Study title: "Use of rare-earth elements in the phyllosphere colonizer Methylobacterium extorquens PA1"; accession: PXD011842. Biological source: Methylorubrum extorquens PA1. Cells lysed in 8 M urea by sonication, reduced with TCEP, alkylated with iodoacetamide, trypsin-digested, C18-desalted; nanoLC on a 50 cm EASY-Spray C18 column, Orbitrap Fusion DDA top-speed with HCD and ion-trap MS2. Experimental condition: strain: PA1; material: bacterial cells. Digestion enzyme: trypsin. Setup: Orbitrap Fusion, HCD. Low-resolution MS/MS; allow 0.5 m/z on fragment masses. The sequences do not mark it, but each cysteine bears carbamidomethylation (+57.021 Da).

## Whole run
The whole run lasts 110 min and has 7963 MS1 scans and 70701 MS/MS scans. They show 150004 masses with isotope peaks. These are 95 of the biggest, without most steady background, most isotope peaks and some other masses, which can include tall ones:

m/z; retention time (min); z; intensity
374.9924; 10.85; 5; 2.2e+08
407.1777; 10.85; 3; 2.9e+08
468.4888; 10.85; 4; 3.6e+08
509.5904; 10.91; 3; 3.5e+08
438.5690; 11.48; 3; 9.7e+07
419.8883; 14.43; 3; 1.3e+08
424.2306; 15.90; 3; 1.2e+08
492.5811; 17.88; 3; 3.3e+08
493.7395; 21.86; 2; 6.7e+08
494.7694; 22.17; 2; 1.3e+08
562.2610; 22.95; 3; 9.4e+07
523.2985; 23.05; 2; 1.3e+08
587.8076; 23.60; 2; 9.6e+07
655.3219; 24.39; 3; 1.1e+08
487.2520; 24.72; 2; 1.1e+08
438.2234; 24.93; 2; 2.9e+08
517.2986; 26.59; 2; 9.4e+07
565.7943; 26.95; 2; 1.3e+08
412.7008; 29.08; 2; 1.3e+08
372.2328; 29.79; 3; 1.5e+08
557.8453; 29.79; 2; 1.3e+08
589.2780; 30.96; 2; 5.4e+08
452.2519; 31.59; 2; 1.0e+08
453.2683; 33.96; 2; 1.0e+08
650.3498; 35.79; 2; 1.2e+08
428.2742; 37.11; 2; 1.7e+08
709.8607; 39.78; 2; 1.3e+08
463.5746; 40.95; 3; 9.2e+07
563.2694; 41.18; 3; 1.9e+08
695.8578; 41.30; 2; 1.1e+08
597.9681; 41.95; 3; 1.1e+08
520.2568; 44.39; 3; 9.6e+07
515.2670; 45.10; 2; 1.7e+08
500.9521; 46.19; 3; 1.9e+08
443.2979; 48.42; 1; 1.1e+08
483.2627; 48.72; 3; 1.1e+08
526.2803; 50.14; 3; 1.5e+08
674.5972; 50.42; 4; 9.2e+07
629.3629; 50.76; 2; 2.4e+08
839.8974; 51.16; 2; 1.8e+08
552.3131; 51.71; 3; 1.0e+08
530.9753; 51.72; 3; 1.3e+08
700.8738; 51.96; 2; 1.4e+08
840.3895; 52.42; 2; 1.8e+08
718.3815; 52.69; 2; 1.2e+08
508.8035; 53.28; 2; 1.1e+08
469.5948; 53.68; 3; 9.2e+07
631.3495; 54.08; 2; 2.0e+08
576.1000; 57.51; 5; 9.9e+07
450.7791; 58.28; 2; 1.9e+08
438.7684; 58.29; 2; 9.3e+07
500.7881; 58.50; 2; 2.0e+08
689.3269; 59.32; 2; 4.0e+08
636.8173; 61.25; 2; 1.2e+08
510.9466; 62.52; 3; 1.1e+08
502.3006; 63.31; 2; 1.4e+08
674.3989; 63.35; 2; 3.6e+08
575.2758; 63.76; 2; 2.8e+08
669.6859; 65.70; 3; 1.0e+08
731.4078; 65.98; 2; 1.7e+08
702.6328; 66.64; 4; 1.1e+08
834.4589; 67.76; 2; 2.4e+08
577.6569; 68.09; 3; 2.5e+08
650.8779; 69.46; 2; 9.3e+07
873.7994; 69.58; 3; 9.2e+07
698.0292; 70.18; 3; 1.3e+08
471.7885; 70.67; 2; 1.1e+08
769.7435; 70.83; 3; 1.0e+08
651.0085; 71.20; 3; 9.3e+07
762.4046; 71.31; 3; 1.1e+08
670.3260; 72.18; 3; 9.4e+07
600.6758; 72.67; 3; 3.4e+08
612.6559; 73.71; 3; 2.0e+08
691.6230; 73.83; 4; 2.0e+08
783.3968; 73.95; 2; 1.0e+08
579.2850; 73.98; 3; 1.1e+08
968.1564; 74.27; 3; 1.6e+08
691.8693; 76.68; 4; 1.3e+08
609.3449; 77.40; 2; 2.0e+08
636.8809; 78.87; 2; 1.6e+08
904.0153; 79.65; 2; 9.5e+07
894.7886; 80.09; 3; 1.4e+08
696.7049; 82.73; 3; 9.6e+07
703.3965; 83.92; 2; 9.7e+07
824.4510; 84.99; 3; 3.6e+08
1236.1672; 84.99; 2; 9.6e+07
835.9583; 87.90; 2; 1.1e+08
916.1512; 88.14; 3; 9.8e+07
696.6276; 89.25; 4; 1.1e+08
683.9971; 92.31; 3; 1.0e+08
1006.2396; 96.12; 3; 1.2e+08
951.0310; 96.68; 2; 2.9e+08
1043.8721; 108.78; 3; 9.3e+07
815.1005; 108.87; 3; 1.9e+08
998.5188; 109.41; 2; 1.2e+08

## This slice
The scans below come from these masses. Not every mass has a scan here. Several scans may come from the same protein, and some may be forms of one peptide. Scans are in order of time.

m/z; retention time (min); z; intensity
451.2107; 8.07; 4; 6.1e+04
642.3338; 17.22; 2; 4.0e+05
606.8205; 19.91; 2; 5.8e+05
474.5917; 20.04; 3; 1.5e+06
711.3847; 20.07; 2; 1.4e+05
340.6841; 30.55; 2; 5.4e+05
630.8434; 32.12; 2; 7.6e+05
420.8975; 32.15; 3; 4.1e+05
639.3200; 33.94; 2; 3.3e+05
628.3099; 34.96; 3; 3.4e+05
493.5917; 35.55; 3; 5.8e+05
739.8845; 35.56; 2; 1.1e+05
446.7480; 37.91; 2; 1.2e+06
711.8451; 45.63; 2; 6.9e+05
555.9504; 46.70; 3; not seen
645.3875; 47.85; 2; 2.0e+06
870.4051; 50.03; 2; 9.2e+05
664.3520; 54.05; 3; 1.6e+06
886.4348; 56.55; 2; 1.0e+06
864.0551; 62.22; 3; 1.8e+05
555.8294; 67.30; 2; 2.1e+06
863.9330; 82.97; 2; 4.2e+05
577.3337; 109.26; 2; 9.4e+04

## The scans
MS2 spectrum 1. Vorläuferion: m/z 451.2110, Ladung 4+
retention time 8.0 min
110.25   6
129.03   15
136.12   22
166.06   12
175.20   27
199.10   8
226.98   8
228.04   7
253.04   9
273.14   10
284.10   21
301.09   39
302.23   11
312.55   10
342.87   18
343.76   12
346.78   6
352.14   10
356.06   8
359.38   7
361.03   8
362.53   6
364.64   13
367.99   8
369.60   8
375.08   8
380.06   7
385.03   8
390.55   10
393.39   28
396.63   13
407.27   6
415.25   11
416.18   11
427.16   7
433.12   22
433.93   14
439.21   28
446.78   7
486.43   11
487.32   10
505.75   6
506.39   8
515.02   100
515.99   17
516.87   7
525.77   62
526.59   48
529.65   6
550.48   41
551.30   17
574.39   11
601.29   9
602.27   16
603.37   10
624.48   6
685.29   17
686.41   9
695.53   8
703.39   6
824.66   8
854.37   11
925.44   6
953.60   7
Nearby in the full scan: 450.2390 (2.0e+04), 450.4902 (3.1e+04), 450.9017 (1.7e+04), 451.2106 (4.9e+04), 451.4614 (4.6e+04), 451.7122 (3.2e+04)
Candidates:
1. HDDAYTAGGEGGKRPDR (confidence 99%)
Fragment ions:
- 515.02: y10++
- 550.48: y11++
- 393.39: y7++
- 439.21: b4
- 175.20: y1
- 136.12: immonium Y
- 685.29: b6-H2O
- 602.27: b5
- 486.43: y9++
- 273.14: y2-NH3
- 352.14: b6++
- 253.04: b2
- 601.29: y12++
- 686.41: b6-H2O iso1
- 367.99: b3
- 953.60: y9-H2O
- 505.75: y10-H2O++
- 703.39: b6
- 407.27: b8-H2O++

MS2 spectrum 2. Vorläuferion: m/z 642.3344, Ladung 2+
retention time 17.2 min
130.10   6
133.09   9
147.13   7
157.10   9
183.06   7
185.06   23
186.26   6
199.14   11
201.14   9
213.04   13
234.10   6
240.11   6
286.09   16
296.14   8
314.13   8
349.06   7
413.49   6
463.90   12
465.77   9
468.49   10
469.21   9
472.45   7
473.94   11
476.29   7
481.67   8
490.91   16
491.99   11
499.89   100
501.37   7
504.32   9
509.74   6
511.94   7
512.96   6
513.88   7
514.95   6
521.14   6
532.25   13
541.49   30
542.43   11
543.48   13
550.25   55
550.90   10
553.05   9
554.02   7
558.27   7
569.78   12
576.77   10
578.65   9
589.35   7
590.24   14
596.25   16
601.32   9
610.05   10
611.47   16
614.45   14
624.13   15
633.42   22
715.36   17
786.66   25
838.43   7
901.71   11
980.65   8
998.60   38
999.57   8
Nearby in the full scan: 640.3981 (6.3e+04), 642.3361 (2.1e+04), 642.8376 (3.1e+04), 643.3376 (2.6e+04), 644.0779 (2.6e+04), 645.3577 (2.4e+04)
Candidates:
1. LATPDATATAHSK (confidence 99%)
Fragment ions:
- 499.89: y10++
- 550.25: y11++
- 998.60: y10
- 541.49: y11-H2O++ or a6
- 786.66: y8
- 185.06: b2
- 633.42: precursor-H2O++
- 715.36: y7
- 286.09: b3
- 614.45: y6
- 543.48: y5
- 901.71: y9
- 157.10: a2
- 980.65: y10-H2O
- 999.57: y10 iso1
- 147.13: y1
- 130.10: y1-NH3
- 234.10: y2

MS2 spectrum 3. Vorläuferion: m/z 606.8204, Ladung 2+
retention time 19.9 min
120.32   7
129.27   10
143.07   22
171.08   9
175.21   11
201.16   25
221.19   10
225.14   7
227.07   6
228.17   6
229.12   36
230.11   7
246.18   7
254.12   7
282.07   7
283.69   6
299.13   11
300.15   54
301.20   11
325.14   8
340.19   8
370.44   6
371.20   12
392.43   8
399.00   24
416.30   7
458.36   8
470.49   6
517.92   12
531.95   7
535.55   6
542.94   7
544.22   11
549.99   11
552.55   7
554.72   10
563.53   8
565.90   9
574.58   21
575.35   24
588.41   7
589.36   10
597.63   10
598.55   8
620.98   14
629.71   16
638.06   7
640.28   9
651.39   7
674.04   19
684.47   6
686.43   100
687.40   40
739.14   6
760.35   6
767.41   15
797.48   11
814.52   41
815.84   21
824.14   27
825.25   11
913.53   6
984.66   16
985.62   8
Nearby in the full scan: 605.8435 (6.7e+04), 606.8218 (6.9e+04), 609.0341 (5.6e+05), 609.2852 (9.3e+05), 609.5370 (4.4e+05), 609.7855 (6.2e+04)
Candidates:
1. VEAVQPNSAAAR (confidence 99%)
Fragment ions:
- 686.43: y7
- 300.15: b3
- 814.52: y8
- 687.40: y7 iso1
- 229.12: b2
- 201.16: a2
- 984.66: y10
- 371.20: a4 or y4-NH3
- 797.48: y8-NH3 or a8
- 175.21: y1
- 299.13: y3-H2O
- 589.36: y6
- 985.62: y10 iso1
- 458.36: y5-NH3
- 246.18: y2
- 282.07: b3-H2O
- 913.53: y9

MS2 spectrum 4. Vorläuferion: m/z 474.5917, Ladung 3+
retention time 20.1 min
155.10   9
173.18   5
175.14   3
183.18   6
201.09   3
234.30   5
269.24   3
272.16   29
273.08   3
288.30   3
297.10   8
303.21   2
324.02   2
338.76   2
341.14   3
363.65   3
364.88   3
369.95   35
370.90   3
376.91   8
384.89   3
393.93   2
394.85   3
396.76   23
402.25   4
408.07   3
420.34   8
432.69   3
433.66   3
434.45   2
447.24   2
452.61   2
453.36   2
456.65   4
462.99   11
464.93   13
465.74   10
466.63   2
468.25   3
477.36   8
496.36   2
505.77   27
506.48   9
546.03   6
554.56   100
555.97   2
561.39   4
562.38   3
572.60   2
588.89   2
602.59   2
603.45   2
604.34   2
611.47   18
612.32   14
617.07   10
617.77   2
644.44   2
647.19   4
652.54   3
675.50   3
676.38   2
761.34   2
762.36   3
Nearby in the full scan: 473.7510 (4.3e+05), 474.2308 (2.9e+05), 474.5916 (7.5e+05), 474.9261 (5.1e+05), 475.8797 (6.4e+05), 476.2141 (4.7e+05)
Candidates:
1. EANPGNARPLVQR (confidence 99%)
Fragment ions:
- 554.56: y10++
- 369.95: y10+++
- 505.77: y9++
- 396.76: b8-H2O++
- 611.47: y11++
- 420.34: y7++
- 297.10: b3-H2O
- 477.36: y8++
- 173.18: a2
- 402.25: y3
- 175.14: y1
- 201.09: b2
- 384.89: y6++

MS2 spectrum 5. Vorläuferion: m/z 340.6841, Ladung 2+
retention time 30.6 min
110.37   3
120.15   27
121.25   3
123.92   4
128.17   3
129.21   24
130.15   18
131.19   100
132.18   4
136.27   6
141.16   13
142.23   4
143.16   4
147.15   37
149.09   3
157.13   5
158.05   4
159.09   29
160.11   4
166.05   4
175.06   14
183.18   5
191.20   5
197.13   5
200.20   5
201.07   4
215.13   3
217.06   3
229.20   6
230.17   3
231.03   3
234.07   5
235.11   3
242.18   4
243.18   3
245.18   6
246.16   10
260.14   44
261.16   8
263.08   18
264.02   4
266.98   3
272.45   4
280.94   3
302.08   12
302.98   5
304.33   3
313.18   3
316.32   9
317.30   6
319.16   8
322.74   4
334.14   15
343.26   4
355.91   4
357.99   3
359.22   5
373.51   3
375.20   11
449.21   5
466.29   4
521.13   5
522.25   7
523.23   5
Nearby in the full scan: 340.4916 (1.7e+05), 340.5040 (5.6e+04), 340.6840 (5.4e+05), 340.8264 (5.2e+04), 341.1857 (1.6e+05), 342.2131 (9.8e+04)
Candidates: none found

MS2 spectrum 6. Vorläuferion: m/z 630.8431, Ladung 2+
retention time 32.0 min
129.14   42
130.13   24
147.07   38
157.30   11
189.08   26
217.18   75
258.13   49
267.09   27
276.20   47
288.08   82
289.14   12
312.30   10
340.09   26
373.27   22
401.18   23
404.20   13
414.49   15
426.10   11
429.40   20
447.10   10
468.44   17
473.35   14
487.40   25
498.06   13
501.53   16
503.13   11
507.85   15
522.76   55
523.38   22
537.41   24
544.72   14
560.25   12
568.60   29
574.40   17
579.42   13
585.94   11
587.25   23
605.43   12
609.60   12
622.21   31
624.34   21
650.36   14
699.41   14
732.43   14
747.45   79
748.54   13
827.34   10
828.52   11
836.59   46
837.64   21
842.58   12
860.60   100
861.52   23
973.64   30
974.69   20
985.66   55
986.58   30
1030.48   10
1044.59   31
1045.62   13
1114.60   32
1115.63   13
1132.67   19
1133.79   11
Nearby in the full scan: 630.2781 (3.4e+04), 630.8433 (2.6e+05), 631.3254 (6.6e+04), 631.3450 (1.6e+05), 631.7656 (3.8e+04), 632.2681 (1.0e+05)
Candidates:
1. SEALLSRVEEK (confidence 99%)
Fragment ions:
- 860.60: y7
- 288.08: b3
- 747.45: y6
- 217.18: b2
- 985.66: b9
- 522.76: y9++
- 276.20: y2
- 129.14: y1-H2O
- 147.07: y1
- 1114.60: b10
- 1044.59: y9
- 622.21: precursor-H2O++
- 973.64: y8
- 986.58: b9 iso1
- 189.08: a2
- 487.40: y8++ or y4-NH3
- 861.52: y7 iso1
- 401.18: b4
- 373.27: a4
- 974.69: y8 iso1
- 1045.62: y9 iso1
- 748.54: y6 iso1
- 1115.63: b10 iso1
- 842.58: y7-H2O

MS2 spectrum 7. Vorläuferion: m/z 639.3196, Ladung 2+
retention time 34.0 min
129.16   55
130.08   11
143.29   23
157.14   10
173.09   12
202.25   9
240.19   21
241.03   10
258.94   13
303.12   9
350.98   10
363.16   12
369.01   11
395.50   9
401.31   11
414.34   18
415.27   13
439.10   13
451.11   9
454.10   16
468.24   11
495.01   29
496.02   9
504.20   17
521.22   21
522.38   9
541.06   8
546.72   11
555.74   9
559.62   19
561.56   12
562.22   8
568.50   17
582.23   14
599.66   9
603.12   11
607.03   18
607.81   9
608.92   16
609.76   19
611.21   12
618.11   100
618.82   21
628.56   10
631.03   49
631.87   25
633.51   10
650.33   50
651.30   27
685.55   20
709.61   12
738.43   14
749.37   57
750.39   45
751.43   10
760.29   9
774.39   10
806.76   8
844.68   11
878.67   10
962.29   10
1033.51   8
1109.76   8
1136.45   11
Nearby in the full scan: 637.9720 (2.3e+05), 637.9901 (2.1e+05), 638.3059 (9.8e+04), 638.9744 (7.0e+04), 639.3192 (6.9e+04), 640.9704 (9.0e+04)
Candidates:
1. (+43.01)-VEEKVESASTR (confidence 90%)
Fragment ions:
- 749.37: y7
- 650.33: y6
- 651.30: y6 iso1
- 521.22: y5
- 504.20: y5-NH3 or y9++
- 568.50: y10++
- 611.21: b5-NH3
- 363.16: y3
- 401.31: b3
- 157.14: y1-H2O
- 522.38: y5 iso1

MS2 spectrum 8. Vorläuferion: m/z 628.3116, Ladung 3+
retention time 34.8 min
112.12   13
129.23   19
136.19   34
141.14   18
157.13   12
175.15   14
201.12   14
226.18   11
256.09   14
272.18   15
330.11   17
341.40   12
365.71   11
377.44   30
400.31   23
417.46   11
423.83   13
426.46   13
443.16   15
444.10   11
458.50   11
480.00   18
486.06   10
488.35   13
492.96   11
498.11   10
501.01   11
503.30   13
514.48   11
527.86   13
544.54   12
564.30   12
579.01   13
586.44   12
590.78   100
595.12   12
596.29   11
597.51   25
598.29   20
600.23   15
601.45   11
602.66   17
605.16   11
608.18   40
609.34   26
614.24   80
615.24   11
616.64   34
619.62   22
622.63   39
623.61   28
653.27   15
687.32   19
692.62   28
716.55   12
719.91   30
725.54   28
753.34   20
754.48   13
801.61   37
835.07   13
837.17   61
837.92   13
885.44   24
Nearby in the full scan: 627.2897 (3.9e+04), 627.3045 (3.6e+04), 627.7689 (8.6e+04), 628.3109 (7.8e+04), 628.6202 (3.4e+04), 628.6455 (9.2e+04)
Candidates:
1. LPAYDEVKDDKEAYAR (confidence 99%)
Fragment ions:
- 590.78: y15+++
- 837.17: y14++
- 622.63: precursor-H2O+++
- 801.61: y13++
- 136.19: immonium Y
- 719.91: y12++
- 885.44: y15++
- 175.15: y1
- 157.13: y1-H2O

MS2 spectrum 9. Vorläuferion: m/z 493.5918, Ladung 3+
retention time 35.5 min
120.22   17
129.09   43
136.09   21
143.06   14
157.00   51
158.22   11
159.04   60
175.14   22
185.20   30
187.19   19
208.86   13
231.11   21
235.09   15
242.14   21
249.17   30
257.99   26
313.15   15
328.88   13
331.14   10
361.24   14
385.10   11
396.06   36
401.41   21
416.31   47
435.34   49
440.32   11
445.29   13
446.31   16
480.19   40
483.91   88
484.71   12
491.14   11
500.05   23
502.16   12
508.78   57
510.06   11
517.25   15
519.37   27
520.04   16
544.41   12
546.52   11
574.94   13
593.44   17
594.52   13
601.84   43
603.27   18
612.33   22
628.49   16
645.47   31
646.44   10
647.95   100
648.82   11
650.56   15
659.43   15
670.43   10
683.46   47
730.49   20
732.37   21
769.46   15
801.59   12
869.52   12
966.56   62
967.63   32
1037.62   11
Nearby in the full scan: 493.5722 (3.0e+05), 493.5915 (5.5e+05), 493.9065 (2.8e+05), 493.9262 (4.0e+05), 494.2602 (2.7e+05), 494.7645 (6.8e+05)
Candidates:
1. LAAGEAPHELESVR (confidence 99%)
Fragment ions:
- 647.95: y12++
- 483.91: y8++
- 966.56: y8
- 435.34: y7++
- 683.46: y13++
- 967.63: y8 iso1
- 185.20: b2
- 519.37: y9++
- 612.33: y11++
- 175.14: y1
- 732.37: y6
- 603.27: y5 or b12++
- 313.15: b4
- 361.24: y3
- 869.52: y7
- 1037.62: y9

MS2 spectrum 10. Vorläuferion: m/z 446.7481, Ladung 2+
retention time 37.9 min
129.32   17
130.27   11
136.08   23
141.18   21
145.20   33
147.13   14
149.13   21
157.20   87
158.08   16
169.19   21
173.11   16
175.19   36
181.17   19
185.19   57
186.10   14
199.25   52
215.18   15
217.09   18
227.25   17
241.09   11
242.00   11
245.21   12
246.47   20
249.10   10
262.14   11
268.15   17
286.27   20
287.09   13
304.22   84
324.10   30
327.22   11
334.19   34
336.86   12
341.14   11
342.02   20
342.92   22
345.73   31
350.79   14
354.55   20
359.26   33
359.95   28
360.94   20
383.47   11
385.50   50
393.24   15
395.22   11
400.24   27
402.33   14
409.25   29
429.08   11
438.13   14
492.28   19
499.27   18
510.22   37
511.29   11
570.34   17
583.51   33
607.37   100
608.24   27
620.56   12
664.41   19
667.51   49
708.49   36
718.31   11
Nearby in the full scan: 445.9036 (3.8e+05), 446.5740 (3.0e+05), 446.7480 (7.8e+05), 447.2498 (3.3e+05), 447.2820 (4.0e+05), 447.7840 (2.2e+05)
Candidates:
1. ALTPTFSR (confidence 99%)
Fragment ions:
- 607.37: y5
- 157.20: a2
- 304.22: y5++
- 185.19: b2
- 510.22: y4
- 708.49: y6
- 175.19: y1
- 409.25: y3
- 608.24: y5 iso1
- 286.27: b3
- 492.28: y4-H2O
- 268.15: b3-H2O
- 245.21: y2-NH3
- 262.14: y2
- 511.29: y4 iso1

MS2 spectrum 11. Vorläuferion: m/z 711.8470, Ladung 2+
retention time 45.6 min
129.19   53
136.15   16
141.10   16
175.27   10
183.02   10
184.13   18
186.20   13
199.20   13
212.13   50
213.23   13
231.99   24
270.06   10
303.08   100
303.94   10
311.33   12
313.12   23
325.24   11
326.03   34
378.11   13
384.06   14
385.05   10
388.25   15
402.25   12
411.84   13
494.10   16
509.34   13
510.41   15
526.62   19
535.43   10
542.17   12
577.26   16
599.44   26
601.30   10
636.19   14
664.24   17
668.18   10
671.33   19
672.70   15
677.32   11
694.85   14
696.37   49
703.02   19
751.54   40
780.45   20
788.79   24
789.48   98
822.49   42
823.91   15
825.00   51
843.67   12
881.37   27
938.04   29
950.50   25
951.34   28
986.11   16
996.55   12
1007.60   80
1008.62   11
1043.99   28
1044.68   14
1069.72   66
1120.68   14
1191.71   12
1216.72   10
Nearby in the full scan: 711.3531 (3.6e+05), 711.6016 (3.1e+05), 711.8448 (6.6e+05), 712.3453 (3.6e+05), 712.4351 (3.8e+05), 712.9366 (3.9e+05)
Candidates:
1. ACALGQASSSLMAR (confidence 99%)
Fragment ions:
- 303.08: b3
- 1007.60: y10
- 822.49: y8
- 751.54: y7
- 950.50: y9
- 231.99: b2
- 703.02: precursor-H2O++
- 664.24: y6
- 577.26: y5
- 388.25: a4
- 1120.68: y11
- 411.84: y8++
- 1191.71: y12
- 1008.62: y10 iso1
- 175.27: y1
- 601.30: b6

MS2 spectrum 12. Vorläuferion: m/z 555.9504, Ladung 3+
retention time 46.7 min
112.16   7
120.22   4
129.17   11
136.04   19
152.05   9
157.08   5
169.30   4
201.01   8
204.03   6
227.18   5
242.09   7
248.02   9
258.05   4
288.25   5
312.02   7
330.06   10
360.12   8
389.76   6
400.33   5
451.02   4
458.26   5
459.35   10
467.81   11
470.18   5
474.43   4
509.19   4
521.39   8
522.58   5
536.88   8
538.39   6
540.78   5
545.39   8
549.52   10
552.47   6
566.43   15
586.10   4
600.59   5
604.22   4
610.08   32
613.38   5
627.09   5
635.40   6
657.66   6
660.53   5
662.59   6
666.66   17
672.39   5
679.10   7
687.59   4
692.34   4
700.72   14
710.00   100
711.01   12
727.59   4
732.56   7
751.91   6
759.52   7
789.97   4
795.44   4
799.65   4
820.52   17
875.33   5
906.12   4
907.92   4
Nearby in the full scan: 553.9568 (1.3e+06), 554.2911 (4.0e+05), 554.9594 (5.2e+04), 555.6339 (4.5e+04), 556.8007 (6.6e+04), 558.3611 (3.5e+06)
Candidates:
1. SCSISSERPAVIFGR (confidence 99%)
Fragment ions:
- 710.00: y13++
- 610.08: y11++
- 666.66: y12++
- 566.43: y10++
- 467.81: y13-H2O+++
- 248.02: b2
- 759.52: y7
- 538.39: b10++
- 458.26: y8++
- 604.22: b6-H2O
- 120.22: immonium F
- 789.97: y14++

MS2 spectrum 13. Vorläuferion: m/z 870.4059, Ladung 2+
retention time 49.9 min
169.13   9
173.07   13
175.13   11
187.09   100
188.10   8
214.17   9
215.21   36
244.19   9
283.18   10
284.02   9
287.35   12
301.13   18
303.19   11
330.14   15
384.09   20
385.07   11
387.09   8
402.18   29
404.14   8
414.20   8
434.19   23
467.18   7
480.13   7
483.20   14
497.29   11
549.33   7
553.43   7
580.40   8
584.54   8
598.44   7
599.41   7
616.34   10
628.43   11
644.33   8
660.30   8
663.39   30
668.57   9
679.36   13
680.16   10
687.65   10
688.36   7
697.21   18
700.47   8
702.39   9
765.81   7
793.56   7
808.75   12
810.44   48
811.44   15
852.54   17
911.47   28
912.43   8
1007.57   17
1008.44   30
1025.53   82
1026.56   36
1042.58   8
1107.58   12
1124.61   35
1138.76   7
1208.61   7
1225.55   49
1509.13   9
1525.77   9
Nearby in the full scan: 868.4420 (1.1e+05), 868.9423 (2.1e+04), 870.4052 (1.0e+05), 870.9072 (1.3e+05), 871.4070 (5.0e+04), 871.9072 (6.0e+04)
Candidates:
1. TIDGQTVNTFNDMQR (confidence 99%)
Fragment ions:
- 187.09: a2
- 1025.53: y8
- 1225.55: y10
- 810.44: y6
- 215.21: b2
- 1026.56: y8 iso1
- 1124.61: y9
- 663.39: y5
- 1008.44: y8-NH3
- 911.47: y7
- 434.19: y3
- 1007.57: y8-H2O
- 330.14: b3
- 1107.58: y9-NH3
- 175.13: y1
- 497.29: b5-H2O
- 303.19: y2
- 616.34: b6
- 1525.77: y13
- 668.57: y11-H2O++
- 599.41: b6-NH3
- 549.33: y4
- 1208.61: y10-NH3
- 598.44: b6-H2O

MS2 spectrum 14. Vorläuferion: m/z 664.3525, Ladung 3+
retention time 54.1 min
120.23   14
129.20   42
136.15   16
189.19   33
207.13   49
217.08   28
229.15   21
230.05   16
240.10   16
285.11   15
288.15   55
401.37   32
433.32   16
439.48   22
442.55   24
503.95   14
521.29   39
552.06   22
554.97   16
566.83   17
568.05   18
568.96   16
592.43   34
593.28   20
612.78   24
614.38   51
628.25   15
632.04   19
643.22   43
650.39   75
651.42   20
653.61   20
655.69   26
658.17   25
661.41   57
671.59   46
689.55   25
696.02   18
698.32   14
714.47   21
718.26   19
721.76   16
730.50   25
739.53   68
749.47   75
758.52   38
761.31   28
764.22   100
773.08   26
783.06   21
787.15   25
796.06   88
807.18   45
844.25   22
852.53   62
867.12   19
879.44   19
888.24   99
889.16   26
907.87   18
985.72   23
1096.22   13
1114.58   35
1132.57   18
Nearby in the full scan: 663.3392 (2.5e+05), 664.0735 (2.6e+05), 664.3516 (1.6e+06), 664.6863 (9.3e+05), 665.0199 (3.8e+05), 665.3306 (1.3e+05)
Relative to scan 6, this peptide measures about 730.36 Da heavier. Recurring here: that scan's b2, b3, b4 and b10. Moved by the same mass, divided by the ion's charge: scan 6's y9++ to 888.24 (y16++ here).
Candidates:
1. SEALLSRVEEKVESASTR (confidence 99%)
Fragment ions:
- 888.24: y16++
- 796.06: y14++
- 650.39: y6
- 749.47: y7
- 739.53: y13++
- 852.53: y15++
- 288.15: b3
- 671.59: b12++
- 521.29: y5
- 1114.58: b10
- 592.43: y16+++
- 189.19: a2
- 401.37: b4
- 217.08: b2
- 730.50: y13-H2O++
- 439.48: y8++
- 651.42: y6 iso1
- 696.02: y12++
- 503.95: y9++

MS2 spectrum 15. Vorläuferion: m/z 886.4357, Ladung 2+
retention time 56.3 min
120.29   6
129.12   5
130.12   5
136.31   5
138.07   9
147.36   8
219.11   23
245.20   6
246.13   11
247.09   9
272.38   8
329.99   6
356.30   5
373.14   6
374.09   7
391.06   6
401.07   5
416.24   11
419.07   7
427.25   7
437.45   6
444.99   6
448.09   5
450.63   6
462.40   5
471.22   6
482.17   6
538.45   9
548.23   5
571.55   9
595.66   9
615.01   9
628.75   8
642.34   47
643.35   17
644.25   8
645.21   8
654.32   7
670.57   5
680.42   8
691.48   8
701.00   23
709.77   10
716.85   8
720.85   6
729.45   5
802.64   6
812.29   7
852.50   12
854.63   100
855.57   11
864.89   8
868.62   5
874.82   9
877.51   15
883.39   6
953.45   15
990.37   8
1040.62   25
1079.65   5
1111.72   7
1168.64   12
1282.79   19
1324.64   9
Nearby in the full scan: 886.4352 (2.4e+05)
Candidates:
1. FVGDANGASVPDPEAVAR (confidence 99%)
Fragment ions:
- 854.63: y8
- 642.34: y6
- 1040.62: y10
- 219.11: a2
- 1282.79: y13
- 877.51: precursor-H2O++
- 953.45: y9
- 1168.64: y12
- 855.57: y8 iso1
- 416.24: y4
- 246.13: y2
- 247.09: b2
- 419.07: b4
- 401.07: b4-H2O

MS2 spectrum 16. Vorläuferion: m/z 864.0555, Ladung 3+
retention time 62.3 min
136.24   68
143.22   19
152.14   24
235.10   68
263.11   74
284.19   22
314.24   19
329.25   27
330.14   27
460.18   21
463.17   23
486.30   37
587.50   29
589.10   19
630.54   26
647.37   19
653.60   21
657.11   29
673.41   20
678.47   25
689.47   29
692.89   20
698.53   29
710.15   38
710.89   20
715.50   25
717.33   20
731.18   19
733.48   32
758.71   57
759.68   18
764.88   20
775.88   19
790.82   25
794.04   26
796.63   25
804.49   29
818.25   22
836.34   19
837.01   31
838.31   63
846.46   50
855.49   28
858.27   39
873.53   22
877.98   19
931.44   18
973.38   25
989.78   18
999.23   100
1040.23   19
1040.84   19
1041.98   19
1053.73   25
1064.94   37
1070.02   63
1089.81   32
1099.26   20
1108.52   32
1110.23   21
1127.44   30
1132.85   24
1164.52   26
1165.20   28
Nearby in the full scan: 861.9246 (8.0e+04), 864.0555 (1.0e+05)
Candidates:
1. YVISMGSCANGGGYYHYSYSVVR (confidence 90%)
Fragment ions:
- 999.23: y18++
- 263.11: b2
- 136.24: immonium Y
- 235.10: a2
- 858.27: precursor-H2O+++
- 710.15: y6 or y19+++
- 1064.94: y19++
- 587.50: y9++
- 855.49: y7-H2O
- 1164.52: y21++
- 790.82: b15++
- 463.17: b4
- 873.53: y7
- 460.18: y4

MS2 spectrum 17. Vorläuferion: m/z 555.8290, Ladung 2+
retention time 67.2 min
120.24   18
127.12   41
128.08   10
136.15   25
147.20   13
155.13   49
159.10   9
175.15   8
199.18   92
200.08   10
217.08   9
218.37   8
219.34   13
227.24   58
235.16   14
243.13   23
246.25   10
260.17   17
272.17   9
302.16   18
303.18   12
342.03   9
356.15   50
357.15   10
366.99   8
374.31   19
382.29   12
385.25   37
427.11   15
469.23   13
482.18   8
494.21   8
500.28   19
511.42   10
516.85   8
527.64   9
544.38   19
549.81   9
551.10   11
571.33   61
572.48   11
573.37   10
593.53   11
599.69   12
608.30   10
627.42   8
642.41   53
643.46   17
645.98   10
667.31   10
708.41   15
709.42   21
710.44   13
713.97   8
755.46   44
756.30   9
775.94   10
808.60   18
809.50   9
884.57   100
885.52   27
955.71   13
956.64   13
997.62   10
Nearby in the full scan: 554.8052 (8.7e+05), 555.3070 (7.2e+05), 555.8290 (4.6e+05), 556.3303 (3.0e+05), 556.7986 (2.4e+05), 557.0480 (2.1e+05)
Candidates:
1. ILELAADIPR (confidence 99%)
Fragment ions:
- 884.57: y8
- 199.18: a2
- 571.33: y5
- 227.24: b2
- 642.41: y6
- 356.15: b3
- 755.46: y7
- 385.25: y3
- 885.52: y8 iso1
- 500.28: y4
- 643.46: y6 iso1
- 708.41: b7-H2O
- 469.23: b4
- 572.48: y5 iso1
- 997.62: y9
- 357.15: b3 iso1
- 756.30: y7 iso1
- 272.17: y2
- 175.15: y1

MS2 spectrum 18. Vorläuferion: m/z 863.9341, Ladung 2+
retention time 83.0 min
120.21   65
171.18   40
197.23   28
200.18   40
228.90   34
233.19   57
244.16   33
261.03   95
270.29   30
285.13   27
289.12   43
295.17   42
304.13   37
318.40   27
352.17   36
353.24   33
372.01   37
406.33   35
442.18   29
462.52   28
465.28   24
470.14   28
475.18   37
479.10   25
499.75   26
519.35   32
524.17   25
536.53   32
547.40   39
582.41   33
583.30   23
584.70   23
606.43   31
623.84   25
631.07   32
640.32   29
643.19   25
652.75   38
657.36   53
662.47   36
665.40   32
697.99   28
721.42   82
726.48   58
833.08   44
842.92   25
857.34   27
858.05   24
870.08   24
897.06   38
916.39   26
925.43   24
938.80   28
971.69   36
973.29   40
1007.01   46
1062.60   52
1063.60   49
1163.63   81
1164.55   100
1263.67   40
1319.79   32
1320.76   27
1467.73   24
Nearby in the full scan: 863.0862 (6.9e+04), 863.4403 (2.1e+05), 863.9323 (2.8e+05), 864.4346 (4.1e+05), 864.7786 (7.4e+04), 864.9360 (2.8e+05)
Candidates:
1. LFFGVTGGNLDSMVNR (confidence 99%)
Fragment ions:
- 261.03: b2
- 721.42: y6
- 1163.63: y11
- 120.21: immonium F
- 233.19: a2
- 1062.60: y10
- 289.12: y2
- 475.18: y8++
- 582.41: y11++
- 519.35: y4
- 665.40: b6
- 1319.79: y13
- 606.43: y5
- 1320.76: y13 iso1
- 465.28: b4

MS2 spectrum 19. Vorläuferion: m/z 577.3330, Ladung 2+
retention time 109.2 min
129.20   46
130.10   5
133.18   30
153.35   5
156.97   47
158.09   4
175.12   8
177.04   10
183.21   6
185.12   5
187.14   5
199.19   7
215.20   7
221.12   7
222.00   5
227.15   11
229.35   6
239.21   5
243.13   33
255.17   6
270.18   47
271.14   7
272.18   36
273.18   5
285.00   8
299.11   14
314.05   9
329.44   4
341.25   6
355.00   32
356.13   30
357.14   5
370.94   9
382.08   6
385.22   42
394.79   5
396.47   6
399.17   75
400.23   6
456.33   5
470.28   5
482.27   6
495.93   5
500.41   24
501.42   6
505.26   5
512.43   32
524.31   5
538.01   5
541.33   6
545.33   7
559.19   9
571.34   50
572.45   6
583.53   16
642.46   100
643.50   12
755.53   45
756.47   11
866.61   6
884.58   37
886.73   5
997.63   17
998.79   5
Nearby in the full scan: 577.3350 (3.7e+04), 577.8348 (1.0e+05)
Relative to scan 17, the neutral mass is about 43.01 Da heavier. Shared peaks include that scan's y2, y3, y4, y5, y6, y7, y8 and y9. Moved by the same mass: scan 17's b2 to 270.18, b3 to 399.17, b4 to 512.43.
Candidates:
1. (+43.01)-ILELAADIPR (confidence 90%)
Fragment ions:
- 642.46: y6
- 399.17: b3
- 571.34: y5
- 156.97: b1
- 270.18: b2
- 129.20: a1
- 755.53: y7
- 385.22: y3
- 884.58: y8
- 272.18: y2
- 512.43: b4
- 500.41: y4
- 997.63: y9
- 583.53: b5
- 643.50: y6 iso1
- 756.47: y7 iso1
- 175.12: y1
- 501.42: y4 iso1
- 866.61: y8-H2O
- 400.23: b3 iso1
- 255.17: y2-NH3
- 572.45: y5 iso1
- 482.27: y4-H2O
- 998.79: y9 iso1

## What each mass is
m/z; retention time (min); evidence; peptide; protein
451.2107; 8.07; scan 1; HDDAYTAGGEGGKRPDR; YgiQ family radical SAM protein (A0AAX3WE61)
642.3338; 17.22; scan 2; LATPDATATAHSK; Iron-sulfur cluster assembly scaffold protein (A0A1S1NWB3)
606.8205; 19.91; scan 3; VEAVQPNSAAAR; rseP
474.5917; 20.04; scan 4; EANPGNARPLVQR; YgiQ family radical SAM protein (A0AAX3WE61)
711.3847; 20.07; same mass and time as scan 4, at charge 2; EANPGNARPLVQR; YgiQ family radical SAM protein (A0AAX3WE61)
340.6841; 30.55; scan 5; unlabelled; -
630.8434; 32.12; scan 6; SEALLSRVEEK; Uncharacterized protein (A0AAX3WQT9)
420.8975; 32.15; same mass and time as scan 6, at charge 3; SEALLSRVEEK; Uncharacterized protein (A0AAX3WQT9)
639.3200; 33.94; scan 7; (+43.01)-VEEKVESASTR; Uncharacterized protein (A0AAX3WQT9)
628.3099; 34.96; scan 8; LPAYDEVKDDKEAYAR; YgiQ family radical SAM protein (A0AAX3WE61)
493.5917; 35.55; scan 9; LAAGEAPHELESVR; YgiQ family radical SAM protein (A0AAX3WE61)
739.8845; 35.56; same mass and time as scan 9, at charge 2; LAAGEAPHELESVR; YgiQ family radical SAM protein (A0AAX3WE61)
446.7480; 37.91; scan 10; ALTPTFSR; nuoB
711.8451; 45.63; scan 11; ACALGQASSSLMAR; Iron-sulfur cluster assembly scaffold protein (A0A1S1NWB3)
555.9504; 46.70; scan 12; SCSISSERPAVIFGR; Thioredoxin reductase (A0AAX3WDQ8)
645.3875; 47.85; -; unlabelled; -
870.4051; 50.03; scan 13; TIDGQTVNTFNDMQR; rseP
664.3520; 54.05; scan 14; SEALLSRVEEKVESASTR; Uncharacterized protein (A0AAX3WQT9)
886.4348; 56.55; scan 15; FVGDANGASVPDPEAVAR; rseP
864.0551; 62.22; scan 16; YVISMGSCANGGGYYHYSYSVVR; nuoB
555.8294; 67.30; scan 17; ILELAADIPR; Iron-sulfur cluster assembly scaffold protein (A0A1S1NWB3)
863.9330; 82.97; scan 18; LFFGVTGGNLDSMVNR; YgiQ family radical SAM protein (A0AAX3WE61)
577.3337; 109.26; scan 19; (+43.01)-ILELAADIPR; Iron-sulfur cluster assembly scaffold protein (A0A1S1NWB3)

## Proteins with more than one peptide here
- Scans 1, 4, 8, 9 and 18: 5 peptides of YgiQ family radical SAM protein (KEC54_26410, A0AAX3WE61, Methylorubrum extorquens). These scans cover residues 105-120, 129-145, 214-227, 265-280 and 288-300 of its 688 residues.
- Scans 2, 11, 17 and 19: 3 peptides of Iron-sulfur cluster assembly scaffold protein (BK022_22255, A0A1S1NWB3, Methylorubrum extorquens). These scans cover residues 10-19, 23-35 and 63-76 of its 157 residues.
- Scans 3, 13 and 15: 3 peptides of Zinc metalloprotease (rseP, A0A1P8QV53, Methylorubrum extorquens). These scans cover residues 82-99, 152-163 and 174-188 of its 386 residues.
- Scans 6, 7 and 14: 3 peptides of Uncharacterized protein (KEC54_13295, A0AAX3WQT9, Methylorubrum extorquens). These scans cover residues 71-88 of its 168 residues.
- Scans 10 and 16: 2 peptides of NADH-quinone oxidoreductase subunit B (nuoB, A9W1N2, Methylorubrum extorquens). These scans cover residues 2-9 and 132-154 of its 195 residues.